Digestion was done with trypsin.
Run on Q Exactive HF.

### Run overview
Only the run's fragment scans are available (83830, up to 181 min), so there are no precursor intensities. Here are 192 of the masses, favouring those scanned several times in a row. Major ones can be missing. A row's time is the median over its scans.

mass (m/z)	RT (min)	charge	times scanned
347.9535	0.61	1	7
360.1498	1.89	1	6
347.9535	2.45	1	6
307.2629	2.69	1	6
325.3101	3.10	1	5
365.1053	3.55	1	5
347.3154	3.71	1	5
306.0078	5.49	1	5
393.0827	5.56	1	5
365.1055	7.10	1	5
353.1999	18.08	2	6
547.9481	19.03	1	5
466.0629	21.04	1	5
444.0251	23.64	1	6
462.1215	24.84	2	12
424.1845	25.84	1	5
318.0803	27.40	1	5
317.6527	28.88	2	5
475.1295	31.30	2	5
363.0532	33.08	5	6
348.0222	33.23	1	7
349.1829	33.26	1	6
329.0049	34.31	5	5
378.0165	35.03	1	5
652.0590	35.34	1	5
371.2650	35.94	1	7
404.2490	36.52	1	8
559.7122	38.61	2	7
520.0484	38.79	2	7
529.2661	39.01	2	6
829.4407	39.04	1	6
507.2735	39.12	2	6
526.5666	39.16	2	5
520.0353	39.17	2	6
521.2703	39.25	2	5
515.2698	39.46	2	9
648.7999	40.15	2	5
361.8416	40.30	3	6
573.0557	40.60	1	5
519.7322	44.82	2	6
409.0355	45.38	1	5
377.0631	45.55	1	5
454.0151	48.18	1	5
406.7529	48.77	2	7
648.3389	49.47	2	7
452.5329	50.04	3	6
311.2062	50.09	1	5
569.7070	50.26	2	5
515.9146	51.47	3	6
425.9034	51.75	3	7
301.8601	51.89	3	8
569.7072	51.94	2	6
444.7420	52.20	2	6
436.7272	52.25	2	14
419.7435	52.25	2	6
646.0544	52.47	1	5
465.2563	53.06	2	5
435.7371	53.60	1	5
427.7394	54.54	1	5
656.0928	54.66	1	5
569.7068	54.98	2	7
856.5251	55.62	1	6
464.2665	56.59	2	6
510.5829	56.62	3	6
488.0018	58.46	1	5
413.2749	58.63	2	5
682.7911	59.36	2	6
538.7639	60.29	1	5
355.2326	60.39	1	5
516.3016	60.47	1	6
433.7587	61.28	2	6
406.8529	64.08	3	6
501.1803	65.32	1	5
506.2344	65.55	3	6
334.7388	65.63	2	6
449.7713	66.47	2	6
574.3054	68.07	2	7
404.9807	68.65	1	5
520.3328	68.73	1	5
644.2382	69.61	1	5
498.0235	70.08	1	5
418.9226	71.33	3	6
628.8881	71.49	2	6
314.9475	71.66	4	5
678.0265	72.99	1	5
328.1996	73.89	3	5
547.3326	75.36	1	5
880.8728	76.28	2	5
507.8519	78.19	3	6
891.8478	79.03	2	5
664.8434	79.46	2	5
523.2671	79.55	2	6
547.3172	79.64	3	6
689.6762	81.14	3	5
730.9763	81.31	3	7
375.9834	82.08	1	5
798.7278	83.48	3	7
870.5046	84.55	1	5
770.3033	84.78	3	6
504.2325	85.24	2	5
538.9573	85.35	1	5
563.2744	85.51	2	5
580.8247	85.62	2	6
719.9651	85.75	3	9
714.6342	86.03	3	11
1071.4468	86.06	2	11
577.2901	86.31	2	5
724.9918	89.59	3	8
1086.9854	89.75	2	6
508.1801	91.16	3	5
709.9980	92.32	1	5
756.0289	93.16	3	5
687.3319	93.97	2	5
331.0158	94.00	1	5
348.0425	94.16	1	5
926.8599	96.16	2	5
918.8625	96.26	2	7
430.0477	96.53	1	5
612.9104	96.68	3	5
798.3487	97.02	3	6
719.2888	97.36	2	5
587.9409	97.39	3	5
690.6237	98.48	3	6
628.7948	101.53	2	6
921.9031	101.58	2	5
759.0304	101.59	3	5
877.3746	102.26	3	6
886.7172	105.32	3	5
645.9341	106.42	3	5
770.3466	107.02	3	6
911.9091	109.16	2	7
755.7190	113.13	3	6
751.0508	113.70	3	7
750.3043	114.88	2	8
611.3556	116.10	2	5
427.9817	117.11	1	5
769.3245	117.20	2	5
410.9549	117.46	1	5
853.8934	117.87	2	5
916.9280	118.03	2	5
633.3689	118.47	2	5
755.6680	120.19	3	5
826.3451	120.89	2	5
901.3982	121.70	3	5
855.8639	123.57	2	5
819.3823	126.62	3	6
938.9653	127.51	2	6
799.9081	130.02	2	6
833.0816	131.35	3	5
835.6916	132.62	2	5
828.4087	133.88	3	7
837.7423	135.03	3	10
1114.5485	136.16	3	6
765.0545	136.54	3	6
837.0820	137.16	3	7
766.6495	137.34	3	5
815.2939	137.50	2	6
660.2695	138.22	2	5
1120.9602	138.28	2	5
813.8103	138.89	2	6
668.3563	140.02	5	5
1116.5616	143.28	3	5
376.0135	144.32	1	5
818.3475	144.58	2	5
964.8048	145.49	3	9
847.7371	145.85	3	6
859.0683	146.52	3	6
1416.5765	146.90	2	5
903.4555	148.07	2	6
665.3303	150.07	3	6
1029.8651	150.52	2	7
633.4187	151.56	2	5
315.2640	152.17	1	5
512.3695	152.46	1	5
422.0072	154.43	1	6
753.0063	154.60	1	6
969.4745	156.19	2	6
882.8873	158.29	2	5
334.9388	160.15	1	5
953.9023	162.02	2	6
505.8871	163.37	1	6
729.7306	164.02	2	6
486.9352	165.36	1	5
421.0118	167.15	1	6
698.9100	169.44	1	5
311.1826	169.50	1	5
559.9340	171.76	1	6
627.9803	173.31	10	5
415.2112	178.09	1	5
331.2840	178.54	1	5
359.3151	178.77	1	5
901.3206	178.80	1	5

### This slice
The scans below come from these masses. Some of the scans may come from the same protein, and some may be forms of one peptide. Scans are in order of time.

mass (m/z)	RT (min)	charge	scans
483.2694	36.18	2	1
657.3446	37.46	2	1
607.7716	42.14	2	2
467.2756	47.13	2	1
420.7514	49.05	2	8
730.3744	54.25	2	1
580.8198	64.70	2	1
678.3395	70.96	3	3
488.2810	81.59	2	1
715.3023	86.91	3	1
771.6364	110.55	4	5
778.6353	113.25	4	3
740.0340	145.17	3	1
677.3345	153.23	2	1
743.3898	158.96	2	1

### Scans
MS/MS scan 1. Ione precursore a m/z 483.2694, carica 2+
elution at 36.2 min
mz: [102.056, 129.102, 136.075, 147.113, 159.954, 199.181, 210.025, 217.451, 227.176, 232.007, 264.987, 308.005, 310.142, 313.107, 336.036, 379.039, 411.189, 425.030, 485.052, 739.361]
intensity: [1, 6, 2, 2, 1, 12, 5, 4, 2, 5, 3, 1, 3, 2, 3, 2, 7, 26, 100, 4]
Candidate sequences: {"LIVTQTM[Dioxidation]K": 0.75}
Peak annotations:
199.181	a2
411.189	y3
129.102	y1-H2O
739.361	y6
310.142	y2
147.113	y1
227.176	b2

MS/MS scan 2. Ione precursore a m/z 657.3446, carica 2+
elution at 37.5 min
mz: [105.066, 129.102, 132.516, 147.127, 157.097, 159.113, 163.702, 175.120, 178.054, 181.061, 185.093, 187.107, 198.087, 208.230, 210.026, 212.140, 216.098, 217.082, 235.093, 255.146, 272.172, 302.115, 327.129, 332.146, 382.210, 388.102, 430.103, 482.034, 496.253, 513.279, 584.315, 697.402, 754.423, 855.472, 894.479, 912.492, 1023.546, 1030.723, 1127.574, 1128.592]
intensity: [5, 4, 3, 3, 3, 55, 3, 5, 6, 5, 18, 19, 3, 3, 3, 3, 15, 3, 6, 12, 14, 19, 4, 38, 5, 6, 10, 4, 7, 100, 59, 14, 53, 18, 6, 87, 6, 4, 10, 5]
Candidate sequences: {"SVSQGTGLAPGSPR": 0.99}
Peak annotations:
513.279	y5
912.492	y10
584.315	y6
159.113	a2
754.423	y8
187.107	b2
185.093	int. SP
855.472	y9
216.098	int. SQ
272.172	y2
697.402	y7
255.146	y2-NH3
1127.574	y12
496.253	y5-NH3
894.479	y10-H2O
175.120	y1
157.097	int. SP-CO
198.087	int. SQ-H2O

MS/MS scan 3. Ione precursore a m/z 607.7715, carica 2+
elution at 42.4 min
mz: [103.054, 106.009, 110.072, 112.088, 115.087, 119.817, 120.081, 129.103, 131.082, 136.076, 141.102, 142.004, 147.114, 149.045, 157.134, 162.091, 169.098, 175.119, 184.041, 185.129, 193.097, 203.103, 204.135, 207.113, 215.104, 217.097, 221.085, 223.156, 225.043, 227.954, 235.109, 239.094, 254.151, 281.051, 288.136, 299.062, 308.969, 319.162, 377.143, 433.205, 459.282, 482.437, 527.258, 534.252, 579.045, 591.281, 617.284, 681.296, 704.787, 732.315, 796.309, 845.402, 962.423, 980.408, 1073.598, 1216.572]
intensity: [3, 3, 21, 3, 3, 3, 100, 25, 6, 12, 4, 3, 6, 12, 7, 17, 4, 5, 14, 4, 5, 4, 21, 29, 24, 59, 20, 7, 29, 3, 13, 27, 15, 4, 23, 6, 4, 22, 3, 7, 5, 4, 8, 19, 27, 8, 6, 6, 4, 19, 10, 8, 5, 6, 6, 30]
Candidate sequences: {"FSALDM[Oxidation]TNN[Deamidated]GK": 0.99}
Peak annotations:
120.081	immonium F
217.097	b2-H2O
207.113	a2
129.103	y1-H2O
288.136	b3-H2O
319.162	y3
204.135	y2
534.252	b5
732.315	y7-CH4SO
235.109	b2
796.309	y7
845.402	y8-CH4SO
433.205	y4
157.134	int. AL-CO
681.296	b6
147.114	y1
962.423	y9-H2O
185.129	int. AL

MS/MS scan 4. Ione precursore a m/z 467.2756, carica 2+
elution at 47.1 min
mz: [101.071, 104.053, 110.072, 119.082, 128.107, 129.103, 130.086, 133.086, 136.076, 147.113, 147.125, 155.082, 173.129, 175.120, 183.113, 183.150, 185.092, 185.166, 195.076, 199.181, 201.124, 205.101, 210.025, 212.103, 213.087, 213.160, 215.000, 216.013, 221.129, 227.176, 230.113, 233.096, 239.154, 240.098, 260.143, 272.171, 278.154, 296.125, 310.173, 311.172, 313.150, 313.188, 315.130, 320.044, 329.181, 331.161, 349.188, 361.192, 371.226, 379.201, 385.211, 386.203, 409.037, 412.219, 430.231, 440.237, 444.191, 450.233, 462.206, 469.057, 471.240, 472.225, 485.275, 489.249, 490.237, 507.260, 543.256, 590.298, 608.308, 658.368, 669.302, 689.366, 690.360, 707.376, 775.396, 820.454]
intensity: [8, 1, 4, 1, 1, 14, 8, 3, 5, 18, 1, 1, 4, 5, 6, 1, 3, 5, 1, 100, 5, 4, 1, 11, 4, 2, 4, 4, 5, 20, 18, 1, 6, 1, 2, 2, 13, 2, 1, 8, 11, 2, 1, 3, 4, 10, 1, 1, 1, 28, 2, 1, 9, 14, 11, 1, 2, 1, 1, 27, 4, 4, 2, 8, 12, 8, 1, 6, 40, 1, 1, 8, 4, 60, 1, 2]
Candidate sequences: {"LIVTQTMK": 0.99}
Peak annotations:
199.181	a2
707.376	y6
608.308	y5
379.201	y3
227.176	b2
230.113	int. TQ
147.113	y1
129.103	y1-H2O
278.154	y2
490.237	y4-NH3
430.231	int. VTQT
313.150	int. TQT-H2O
212.103	int. TQ-H2O
331.161	int. TQT
689.366	y6-H2O
311.172	int. VTQ-H2O
130.086	y1-NH3
507.260	y4
101.071	immonium Q
489.249	y4-H2O
590.298	y5-H2O
183.113	int. VT-H2O
201.124	int. VT
185.166	int. IV-CO
173.129	int. VT-CO
205.101	int. TM-CO
329.181	int. VTQ
820.454	y7
213.160	int. IV
260.143	y2-H2O
233.096	int. TM
361.192	y3-H2O
104.053	immonium M

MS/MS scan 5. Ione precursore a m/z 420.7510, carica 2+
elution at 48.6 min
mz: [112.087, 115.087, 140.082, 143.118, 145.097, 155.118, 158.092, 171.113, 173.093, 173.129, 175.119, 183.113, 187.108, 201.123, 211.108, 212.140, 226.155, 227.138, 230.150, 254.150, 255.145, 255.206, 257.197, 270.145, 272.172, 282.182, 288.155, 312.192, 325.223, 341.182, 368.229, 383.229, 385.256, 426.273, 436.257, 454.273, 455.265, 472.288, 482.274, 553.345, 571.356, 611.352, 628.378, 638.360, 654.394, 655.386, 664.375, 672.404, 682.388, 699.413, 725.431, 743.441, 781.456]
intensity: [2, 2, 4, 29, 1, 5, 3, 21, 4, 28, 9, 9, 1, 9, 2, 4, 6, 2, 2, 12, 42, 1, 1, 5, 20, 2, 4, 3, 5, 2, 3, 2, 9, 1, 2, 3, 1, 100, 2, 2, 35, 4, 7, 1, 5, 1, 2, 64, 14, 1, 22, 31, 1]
Candidate sequences: {"PSLASLPR": 0.35, "VAT[Formyl]GLVPR": 0.15}
Peak annotations (best match):
472.288	y4
255.145	y2-NH3
743.441	y7
173.129	int. SL-CO
725.431	y7-H2O
272.172	y2
175.119	y1
385.256	y3
201.123	int. SL
183.113	int. SL-H2O
158.092	y1-NH3
368.229	y3-NH3
454.273	y4-H2O
112.087	immonium R-NH3
455.265	y4-NH3

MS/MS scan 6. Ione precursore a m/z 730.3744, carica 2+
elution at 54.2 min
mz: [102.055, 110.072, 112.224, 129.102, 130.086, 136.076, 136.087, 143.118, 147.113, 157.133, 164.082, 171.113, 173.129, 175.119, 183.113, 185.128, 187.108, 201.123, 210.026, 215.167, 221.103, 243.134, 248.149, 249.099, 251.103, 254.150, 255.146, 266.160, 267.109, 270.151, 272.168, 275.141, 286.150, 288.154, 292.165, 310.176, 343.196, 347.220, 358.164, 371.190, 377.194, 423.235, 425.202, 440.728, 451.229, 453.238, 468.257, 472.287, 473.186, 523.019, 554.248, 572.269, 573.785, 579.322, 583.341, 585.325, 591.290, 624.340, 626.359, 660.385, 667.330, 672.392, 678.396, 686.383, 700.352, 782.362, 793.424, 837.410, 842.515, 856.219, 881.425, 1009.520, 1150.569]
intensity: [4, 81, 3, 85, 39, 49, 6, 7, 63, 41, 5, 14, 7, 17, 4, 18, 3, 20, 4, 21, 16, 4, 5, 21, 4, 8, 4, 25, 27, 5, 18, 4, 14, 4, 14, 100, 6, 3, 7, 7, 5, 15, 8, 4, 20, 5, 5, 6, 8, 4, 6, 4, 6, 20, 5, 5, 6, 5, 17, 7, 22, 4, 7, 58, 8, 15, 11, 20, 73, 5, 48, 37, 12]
Candidate sequences: {"ALEHKVDLEDYK": 0.99}
Peak annotations:
310.176	y2
129.102	y1-H2O
110.072	immonium H
147.113	y1
136.076	immonium Y
881.425	y7
157.133	a2
130.086	y1-NH3
1009.520	y8
267.109	int. EH
266.160	int. HK
667.330	y5
249.099	int. EH-H2O
579.322	b5
451.229	b4
185.128	b2
423.235	a4
782.362	y6
292.165	y2-H2O
1150.569	b10
793.424	b7
425.202	y3
473.186	int. DLED
358.164	int. DLE
678.396	b6
660.385	b6-H2O
554.248	y4
573.785	y9++
343.196	int. KVD
102.055	immonium E
243.134	int. LE

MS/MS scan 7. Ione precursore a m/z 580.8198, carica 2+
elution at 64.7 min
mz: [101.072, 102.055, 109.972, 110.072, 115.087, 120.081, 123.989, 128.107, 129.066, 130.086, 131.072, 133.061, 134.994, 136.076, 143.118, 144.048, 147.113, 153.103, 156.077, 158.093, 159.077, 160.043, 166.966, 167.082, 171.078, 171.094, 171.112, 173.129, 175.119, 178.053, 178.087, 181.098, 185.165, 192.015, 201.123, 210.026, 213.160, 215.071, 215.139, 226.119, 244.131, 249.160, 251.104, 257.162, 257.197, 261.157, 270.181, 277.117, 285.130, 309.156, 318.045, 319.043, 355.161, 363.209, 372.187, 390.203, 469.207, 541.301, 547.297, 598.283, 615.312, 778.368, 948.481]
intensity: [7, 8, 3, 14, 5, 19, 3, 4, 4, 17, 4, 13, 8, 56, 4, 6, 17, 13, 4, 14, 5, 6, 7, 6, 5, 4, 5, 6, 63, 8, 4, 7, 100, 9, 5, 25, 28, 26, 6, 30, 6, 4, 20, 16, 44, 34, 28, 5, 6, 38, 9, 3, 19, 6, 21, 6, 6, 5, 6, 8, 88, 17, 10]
Candidate sequences: {"VIGLYPQENK": 0.99}
Peak annotations:
185.165	a2
615.312	y5
136.076	immonium Y
261.157	y2
226.119	int. PQ
270.181	b3
213.160	b2
372.187	y3-H2O
355.161	int. PQE
778.368	y6
130.086	y1-NH3
147.113	y1
948.481	y8
102.055	immonium E
598.283	y5-NH3
101.072	immonium Q
244.131	y2-NH3
390.203	y3
469.207	int. PQEN
171.112	int. IG
143.118	int. IG-CO

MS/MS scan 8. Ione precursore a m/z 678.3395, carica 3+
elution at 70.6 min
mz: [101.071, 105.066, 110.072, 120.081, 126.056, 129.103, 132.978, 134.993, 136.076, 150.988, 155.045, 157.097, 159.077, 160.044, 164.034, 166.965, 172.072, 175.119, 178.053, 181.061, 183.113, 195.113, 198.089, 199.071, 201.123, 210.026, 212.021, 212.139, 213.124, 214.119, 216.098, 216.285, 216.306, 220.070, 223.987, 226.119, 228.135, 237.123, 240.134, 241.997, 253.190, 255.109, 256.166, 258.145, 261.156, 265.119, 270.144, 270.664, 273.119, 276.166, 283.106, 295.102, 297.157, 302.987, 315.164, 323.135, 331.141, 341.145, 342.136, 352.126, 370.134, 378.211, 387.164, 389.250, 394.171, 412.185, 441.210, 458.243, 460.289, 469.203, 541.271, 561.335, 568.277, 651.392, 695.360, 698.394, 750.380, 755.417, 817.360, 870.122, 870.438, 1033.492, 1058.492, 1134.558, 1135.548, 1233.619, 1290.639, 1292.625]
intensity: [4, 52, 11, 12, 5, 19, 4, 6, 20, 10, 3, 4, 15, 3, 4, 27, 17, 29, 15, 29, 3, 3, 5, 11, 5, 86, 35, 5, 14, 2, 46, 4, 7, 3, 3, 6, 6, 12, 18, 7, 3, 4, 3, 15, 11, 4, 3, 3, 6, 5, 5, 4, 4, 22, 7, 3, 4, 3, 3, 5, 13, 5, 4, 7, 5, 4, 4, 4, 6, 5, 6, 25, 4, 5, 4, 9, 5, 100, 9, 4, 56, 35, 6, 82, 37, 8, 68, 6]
Candidate sequences: {"SQGNVSAVGVTYDGHTALTR": 0.99}
Peak annotations:
755.417	y7
1134.558	y10
1290.639	y12
870.438	y8
216.098	b2
175.119	y1
561.335	y5
136.076	immonium Y
129.103	int. VG-CO
240.134	int. VSA-H2O
172.072	int. GN
258.145	int. VSA
159.077	int. SA
370.134	b4-NH3
237.123	int. TY-CO
199.071	b2-NH3
110.072	immonium H
698.394	y6
1233.619	y11
389.250	y3
315.164	int. SAVG
228.135	int. AVG
460.289	y4
273.119	b3
276.166	y2
378.211	y7++
469.203	b5-NH3
201.123	int. VT
198.089	b2-H2O
157.097	int. VG
695.360	y13++
387.164	b4
265.119	int. TY
101.071	immonium Q
255.109	b3-H2O
256.166	int. VGV
183.113	int. VT-H2O
214.119	int. NV

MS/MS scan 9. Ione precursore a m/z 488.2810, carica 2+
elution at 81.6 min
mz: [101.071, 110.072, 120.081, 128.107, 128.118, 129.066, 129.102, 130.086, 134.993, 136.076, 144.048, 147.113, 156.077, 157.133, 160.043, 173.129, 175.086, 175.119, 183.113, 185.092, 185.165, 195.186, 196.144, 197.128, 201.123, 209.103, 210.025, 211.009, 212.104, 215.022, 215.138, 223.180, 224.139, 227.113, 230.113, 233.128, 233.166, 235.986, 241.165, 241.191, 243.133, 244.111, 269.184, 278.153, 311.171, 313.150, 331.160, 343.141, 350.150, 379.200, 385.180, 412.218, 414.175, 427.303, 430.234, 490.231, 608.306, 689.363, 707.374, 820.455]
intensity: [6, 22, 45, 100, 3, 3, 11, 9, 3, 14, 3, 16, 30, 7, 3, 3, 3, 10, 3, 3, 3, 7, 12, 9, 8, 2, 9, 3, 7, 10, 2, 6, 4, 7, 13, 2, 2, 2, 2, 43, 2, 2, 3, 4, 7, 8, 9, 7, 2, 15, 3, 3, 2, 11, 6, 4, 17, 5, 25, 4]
Against scan 4, the neutral mass is about 42.01 Da heavier. Shared peaks include scan 4's y1, y2, y3, y5, y6 and y7. Moved by the same mass: that scan's b2 to 269.184.
Candidate sequences: {"[Acetyl]-LIVTQTMK": 0.99}
Peak annotations:
128.107	a1
241.191	a2
707.374	y6
608.306	y5
147.113	y1
379.200	y3
230.113	int. TQ
129.102	y1-H2O
130.086	y1-NH3
331.160	int. TQT
201.123	int. VT
313.150	int. TQT-H2O
212.104	int. TQ-H2O
101.071	immonium Q
689.363	y6-H2O
820.455	y7
490.231	y4-NH3
278.153	y2
269.184	b2
173.129	int. VT-CO
183.113	int. VT-H2O

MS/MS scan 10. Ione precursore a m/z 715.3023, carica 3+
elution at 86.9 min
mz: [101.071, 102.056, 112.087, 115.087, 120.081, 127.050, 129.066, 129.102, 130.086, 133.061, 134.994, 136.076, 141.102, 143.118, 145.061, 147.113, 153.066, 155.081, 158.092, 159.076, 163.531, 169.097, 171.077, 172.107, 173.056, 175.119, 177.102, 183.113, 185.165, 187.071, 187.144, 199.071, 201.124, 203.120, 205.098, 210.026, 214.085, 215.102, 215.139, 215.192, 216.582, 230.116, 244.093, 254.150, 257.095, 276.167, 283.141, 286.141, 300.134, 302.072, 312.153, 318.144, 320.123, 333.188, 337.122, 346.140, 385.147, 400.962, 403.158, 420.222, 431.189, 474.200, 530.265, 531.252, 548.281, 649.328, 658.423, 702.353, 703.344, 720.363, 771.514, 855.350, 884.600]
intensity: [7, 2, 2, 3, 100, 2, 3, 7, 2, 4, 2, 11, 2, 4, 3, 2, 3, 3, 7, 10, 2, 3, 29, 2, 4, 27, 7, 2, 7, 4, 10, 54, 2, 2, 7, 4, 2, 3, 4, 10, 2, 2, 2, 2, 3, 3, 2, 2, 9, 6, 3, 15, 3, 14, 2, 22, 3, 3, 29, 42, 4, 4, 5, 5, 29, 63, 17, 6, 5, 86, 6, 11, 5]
Candidate sequences: {"[+26.0157]-DGFGASGSCEVDAVCATQSGTR": 0.40}
Peak annotations:
120.081	immonium F
720.363	y7
649.328	y6
199.071	b2
420.222	y4
548.281	y5
171.077	a2
403.158	b4
175.119	y1
346.140	b3
318.144	a3
333.188	y3
159.076	int. AS
158.092	y1-NH3
177.102	int. GF-CO
101.071	immonium Q
205.098	int. GF
702.353	y7-H2O
531.252	y5-NH3
530.265	y5-H2O
703.344	y7-NH3
187.071	int. DA
474.200	b5
145.061	int. SG
276.167	y2
215.102	int. VD
385.147	b4-H2O
129.066	int. GA
286.141	int. VDA
127.050	int. SG-H2O
112.087	immonium R-NH3
102.056	immonium E

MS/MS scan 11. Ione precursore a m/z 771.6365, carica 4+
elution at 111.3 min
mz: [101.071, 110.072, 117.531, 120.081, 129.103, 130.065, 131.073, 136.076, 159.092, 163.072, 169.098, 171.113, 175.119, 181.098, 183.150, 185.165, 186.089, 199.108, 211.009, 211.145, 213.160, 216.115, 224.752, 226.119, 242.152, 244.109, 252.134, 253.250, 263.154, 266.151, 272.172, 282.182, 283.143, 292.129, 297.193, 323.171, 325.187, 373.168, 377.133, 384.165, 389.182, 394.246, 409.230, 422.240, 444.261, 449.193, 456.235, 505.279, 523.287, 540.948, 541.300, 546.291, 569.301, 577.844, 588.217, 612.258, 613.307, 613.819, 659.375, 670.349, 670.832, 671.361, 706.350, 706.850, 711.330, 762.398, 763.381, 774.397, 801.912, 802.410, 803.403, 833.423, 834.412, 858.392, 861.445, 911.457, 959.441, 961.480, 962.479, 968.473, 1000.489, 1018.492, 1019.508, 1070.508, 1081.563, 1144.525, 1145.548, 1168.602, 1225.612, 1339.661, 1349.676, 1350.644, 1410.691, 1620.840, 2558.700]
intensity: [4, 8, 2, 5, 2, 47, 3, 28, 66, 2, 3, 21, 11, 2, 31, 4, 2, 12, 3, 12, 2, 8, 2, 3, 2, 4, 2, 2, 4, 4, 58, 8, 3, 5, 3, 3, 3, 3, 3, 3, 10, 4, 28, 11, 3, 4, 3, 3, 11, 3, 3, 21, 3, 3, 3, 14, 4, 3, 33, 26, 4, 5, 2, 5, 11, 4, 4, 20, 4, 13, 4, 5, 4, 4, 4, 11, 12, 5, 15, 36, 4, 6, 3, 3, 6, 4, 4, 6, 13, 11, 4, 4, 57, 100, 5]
Candidate sequences: {"TPPAGVFYQGWSATPIANGSLGHDIHHPR": 0.99}
Peak annotations:
1620.840	y15
159.092	immonium W
272.172	y2
1410.691	y13
968.473	y8
659.375	y5
183.150	int. PI-CO
409.230	y3
136.076	immonium Y
670.349	b7
546.291	y4
171.113	a2
774.397	y6
962.479	y27+++
1225.612	y11
802.410	y15-NH3++
199.108	b2
211.145	int. PI
175.119	y1
911.457	y7
1339.661	y12
523.287	b6
422.240	int. PPAGV
282.182	int. PIA
110.072	immonium H
216.115	int. GW-CO
1018.492	b10
1081.563	y9
1168.602	y10
833.423	b8
961.480	b9
292.129	int. YQ
120.081	immonium F
762.398	y14++
801.912	y15-H2O++
266.151	int. PPA
861.445	y16++
613.307	y11++
1000.489	b10-H2O
1350.644	y25-NH3++
101.071	immonium Q
244.109	int. GW
323.171	int. PPAG
456.235	y7++
169.098	int. PA
325.187	int. PAGV
226.119	int. PAG
540.948	y15+++
505.279	b6-H2O
181.098	b2-H2O
186.089	int. QG

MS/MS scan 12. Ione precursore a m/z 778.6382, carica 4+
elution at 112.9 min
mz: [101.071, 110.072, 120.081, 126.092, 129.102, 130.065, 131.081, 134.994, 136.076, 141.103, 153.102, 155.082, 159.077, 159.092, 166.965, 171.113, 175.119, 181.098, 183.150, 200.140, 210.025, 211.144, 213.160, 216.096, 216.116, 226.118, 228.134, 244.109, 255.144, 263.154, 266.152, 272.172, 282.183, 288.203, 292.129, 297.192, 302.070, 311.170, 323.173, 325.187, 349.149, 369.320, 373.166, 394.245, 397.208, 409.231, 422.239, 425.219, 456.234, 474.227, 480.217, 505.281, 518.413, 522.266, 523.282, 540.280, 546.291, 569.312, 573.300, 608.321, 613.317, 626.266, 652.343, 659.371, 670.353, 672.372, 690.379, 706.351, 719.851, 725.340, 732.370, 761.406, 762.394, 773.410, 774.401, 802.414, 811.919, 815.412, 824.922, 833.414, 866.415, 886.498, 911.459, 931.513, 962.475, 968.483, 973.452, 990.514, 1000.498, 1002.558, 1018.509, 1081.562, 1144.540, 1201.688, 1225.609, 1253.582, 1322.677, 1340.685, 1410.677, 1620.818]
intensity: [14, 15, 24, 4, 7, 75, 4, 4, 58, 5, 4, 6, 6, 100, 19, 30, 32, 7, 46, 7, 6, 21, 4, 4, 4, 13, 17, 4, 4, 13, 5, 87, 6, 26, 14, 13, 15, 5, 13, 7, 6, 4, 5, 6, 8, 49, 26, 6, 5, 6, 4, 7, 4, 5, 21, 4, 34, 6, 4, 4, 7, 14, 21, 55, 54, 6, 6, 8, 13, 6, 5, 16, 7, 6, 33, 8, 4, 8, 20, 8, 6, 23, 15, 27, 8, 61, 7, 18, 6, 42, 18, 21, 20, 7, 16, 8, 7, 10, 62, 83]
Against scan 11, the neutral mass is about 28.01 Da heavier. Shared peaks include scan 11's y8, y9, y11, y11++, y13, y14++, y15 and y27+++.
Candidate sequences: {"[Dimethyl]-TPPAGVFYQGWSATPIANGSLGHDIHHPR": 0.90}
Peak annotations:
159.092	immonium W
272.172	y2
1620.818	y15
1410.677	y13
968.483	y8
136.076	immonium Y
659.371	y5
409.231	y3
183.150	int. PI-CO
546.291	y4
774.401	y6
175.119	y1
171.113	int. LG
422.239	int. PPAGV
120.081	immonium F
211.144	int. PI
1081.562	y9
228.134	int. AGV
1225.609	y11
911.459	y7
110.072	immonium H
101.071	immonium Q
292.129	int. YQ
323.173	int. PPAG
226.118	int. PAG
802.414	y15-NH3++
962.475	y27+++
613.317	y11++
325.187	int. PAGV
762.394	y14++
569.312	int. PPAGVF
282.183	int. PIA
159.077	int. SA
349.149	int. YQG
266.152	int. PPA
456.234	y7++
244.109	int. GW
131.081	int. SA-CO
540.280	int. PIANGS
255.144	y2-NH3

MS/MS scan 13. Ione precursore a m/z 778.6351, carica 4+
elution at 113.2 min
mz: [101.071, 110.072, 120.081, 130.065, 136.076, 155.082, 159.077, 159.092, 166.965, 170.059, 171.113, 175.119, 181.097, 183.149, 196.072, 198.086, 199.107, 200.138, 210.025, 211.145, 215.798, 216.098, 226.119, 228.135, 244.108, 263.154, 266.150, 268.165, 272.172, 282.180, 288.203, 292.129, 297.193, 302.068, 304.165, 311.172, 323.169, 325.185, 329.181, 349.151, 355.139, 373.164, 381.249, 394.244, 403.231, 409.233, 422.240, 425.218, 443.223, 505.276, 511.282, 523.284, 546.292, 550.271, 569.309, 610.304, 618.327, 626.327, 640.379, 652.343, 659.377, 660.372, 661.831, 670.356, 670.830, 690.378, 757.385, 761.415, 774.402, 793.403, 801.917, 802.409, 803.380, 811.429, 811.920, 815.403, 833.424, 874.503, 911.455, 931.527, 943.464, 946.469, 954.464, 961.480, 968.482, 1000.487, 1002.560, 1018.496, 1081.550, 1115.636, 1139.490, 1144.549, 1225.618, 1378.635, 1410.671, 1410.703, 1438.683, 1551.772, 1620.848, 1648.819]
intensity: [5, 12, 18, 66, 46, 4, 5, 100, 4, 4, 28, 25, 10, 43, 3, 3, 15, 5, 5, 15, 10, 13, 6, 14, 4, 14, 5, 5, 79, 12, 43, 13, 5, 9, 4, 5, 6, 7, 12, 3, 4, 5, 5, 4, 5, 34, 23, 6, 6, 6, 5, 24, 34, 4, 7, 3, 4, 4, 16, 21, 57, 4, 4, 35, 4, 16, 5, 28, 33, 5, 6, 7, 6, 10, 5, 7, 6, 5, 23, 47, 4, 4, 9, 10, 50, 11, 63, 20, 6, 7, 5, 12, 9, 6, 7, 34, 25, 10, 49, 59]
Candidate sequences: {"TPPAGVFYQGWS[Formyl]ATPIANGSLGHDIHHPR": 0.40, "TPPAGVFYQGWSAT[Formyl]PIANGSLGHDIHHPR": 0.30, "TPPAGVFYQGWSATPIANGS[Formyl]LGHDIHHPR": 0.10}
Peak annotations (best match):
159.092	immonium W
272.172	y2
659.377	y5
968.482	y8
1620.848	y15
136.076	immonium Y
183.149	int. PI-CO
670.356	b7
1410.703	y13
546.292	y4
409.233	y3
774.402	y6
171.113	a2
175.119	y1
523.284	b6
911.455	y7
422.240	int. PPAGV
652.343	b7-H2O
1018.496	b10
120.081	immonium F
211.145	int. PI
199.107	b2
228.135	int. AGV
292.129	int. YQ
110.072	immonium H
282.180	int. PIA
1000.487	b10-H2O
181.097	b2-H2O
961.480	b9
954.464	y18++
1225.618	y11
325.185	int. PAGV
802.409	y15-NH3++
815.403	b8-H2O
569.309	int. PPAGVF
801.917	y15-H2O++
323.169	int. PPAG
1081.550	y9
226.119	int. PAG
833.424	b8
505.276	b6-H2O
266.150	int. PPA
757.385	y6-NH3
101.071	immonium Q
268.165	a3
943.464	b9-H2O
304.165	int. GVF
661.831	y12-NH3++
244.108	int. GW
349.151	int. YQG

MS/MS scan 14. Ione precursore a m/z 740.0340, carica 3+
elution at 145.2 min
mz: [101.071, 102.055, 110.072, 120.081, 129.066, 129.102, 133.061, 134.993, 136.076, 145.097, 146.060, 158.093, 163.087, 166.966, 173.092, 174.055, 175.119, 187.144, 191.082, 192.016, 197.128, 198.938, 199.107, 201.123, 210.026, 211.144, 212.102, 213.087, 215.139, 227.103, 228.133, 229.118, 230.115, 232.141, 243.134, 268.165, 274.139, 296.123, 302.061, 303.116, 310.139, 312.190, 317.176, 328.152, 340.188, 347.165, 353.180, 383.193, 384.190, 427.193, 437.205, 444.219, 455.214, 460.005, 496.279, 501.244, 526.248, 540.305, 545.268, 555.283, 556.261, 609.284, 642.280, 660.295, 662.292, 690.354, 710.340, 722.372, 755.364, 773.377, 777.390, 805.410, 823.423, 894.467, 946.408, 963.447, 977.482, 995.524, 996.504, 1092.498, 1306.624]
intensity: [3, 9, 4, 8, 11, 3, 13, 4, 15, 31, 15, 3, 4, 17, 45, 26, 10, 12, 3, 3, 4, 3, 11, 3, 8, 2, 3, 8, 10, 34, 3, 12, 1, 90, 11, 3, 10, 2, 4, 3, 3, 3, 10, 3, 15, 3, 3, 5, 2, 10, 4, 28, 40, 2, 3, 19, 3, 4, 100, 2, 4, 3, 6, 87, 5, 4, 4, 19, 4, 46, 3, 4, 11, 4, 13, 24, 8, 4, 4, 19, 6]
Candidate sequences: {"TATPEIDLATLEW[Trp->Kynurenin]IDTPDGR": 0.90}
Peak annotations:
545.268	y5
232.141	y2
660.295	y6
773.377	y7
173.092	b2
455.214	int. PEID
227.103	int. PE
145.097	a2
444.219	y4
963.447	y8
1092.498	y9
340.188	int. PEI
187.144	int. TL-CO
229.118	int. ID
199.107	int. TP
823.423	b8-H2O
243.134	int. EI
175.119	y1
215.139	int. TL
427.193	y4-NH3
274.139	b3
102.055	immonium E
213.087	int. PD
642.280	y6-H2O
1306.624	y11
710.340	b7-H2O
894.467	b9-H2O
197.128	int. TL-H2O
755.364	y7-H2O
158.093	y1-NH3
201.123	int. ID-CO
310.139	int. TPE-H2O
347.165	y3
328.152	int. TPE
353.180	b4-H2O

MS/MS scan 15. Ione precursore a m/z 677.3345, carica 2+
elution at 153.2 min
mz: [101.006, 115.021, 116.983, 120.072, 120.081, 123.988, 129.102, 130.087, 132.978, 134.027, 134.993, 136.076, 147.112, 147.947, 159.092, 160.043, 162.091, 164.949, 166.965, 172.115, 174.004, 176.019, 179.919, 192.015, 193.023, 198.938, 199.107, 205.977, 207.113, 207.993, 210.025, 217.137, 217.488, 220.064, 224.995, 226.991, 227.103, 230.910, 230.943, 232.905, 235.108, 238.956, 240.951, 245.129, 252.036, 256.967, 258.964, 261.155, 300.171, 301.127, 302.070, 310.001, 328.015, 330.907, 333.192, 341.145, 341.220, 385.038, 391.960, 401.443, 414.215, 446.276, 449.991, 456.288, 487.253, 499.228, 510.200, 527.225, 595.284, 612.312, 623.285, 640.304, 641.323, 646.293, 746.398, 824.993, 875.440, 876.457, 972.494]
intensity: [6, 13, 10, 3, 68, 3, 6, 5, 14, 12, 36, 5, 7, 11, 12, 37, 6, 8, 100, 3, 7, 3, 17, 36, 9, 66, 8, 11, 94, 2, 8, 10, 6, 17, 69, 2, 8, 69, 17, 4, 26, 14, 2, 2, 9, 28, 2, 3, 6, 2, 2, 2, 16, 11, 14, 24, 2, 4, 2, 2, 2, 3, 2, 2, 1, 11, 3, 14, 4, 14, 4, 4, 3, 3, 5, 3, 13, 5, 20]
Candidate sequences: {"SFFPENWLWK": 0.99}
Peak annotations:
207.113	a2
120.081	immonium F
235.108	b2
341.145	int. PEN
972.494	y7
527.225	int. PENW
333.192	y2
875.440	y6
159.092	immonium W
147.112	y1
129.102	y1-H2O
746.398	y5
130.087	y1-NH3
640.304	int. PENWL
446.276	y3
414.215	int. NWL

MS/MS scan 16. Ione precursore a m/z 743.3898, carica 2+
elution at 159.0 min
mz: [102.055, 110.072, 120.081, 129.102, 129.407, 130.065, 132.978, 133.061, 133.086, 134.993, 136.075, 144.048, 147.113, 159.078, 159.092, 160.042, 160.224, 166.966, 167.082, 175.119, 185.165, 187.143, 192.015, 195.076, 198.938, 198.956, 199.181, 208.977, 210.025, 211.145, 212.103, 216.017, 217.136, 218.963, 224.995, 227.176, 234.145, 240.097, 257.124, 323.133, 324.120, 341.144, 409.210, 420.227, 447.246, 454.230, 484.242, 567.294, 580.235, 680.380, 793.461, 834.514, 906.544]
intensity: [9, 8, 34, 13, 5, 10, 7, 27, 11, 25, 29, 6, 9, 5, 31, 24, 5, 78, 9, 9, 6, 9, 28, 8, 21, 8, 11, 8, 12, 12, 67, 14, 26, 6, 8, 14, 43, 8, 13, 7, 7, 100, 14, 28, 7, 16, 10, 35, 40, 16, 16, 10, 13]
Candidate sequences: {"[Gln->pyro-Glu]-QQPNEILIFWSK": 0.99}
Peak annotations:
341.144	int. PNE
212.103	a2
234.145	y2
580.235	b5
567.294	y4
120.081	immonium F
159.092	immonium W
420.227	y3
680.380	y5
793.461	y6
454.230	int. PNEI
906.544	y7
129.102	y1-H2O
102.055	immonium E
147.113	y1
240.097	b2
323.133	int. PNE-H2O

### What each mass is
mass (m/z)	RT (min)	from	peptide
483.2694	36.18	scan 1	LIVTQTM[Dioxidation]K (uncertain)
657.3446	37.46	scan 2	SVSQGTGLAPGSPR
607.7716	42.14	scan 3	FSALDM[Oxidation]TNN[Deamidated]GK
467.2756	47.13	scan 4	LIVTQTMK
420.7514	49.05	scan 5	PSLASLPR (only a guess)
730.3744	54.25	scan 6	ALEHKVDLEDYK
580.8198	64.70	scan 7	VIGLYPQENK
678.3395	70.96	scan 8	SQGNVSAVGVTYDGHTALTR
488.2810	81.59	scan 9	[Acetyl]-LIVTQTMK
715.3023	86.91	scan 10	[+26.0157]-DGFGASGSCEVDAVCATQSGTR (only a guess)
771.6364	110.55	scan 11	TPPAGVFYQGWSATPIANGSLGHDIHHPR
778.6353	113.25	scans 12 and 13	[Dimethyl]-TPPAGVFYQGWSATPIANGSLGHDIHHPR
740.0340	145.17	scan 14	TATPEIDLATLEW[Trp->Kynurenin]IDTPDGR
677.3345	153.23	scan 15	SFFPENWLWK
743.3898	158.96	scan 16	[Gln->pyro-Glu]-QQPNEILIFWSK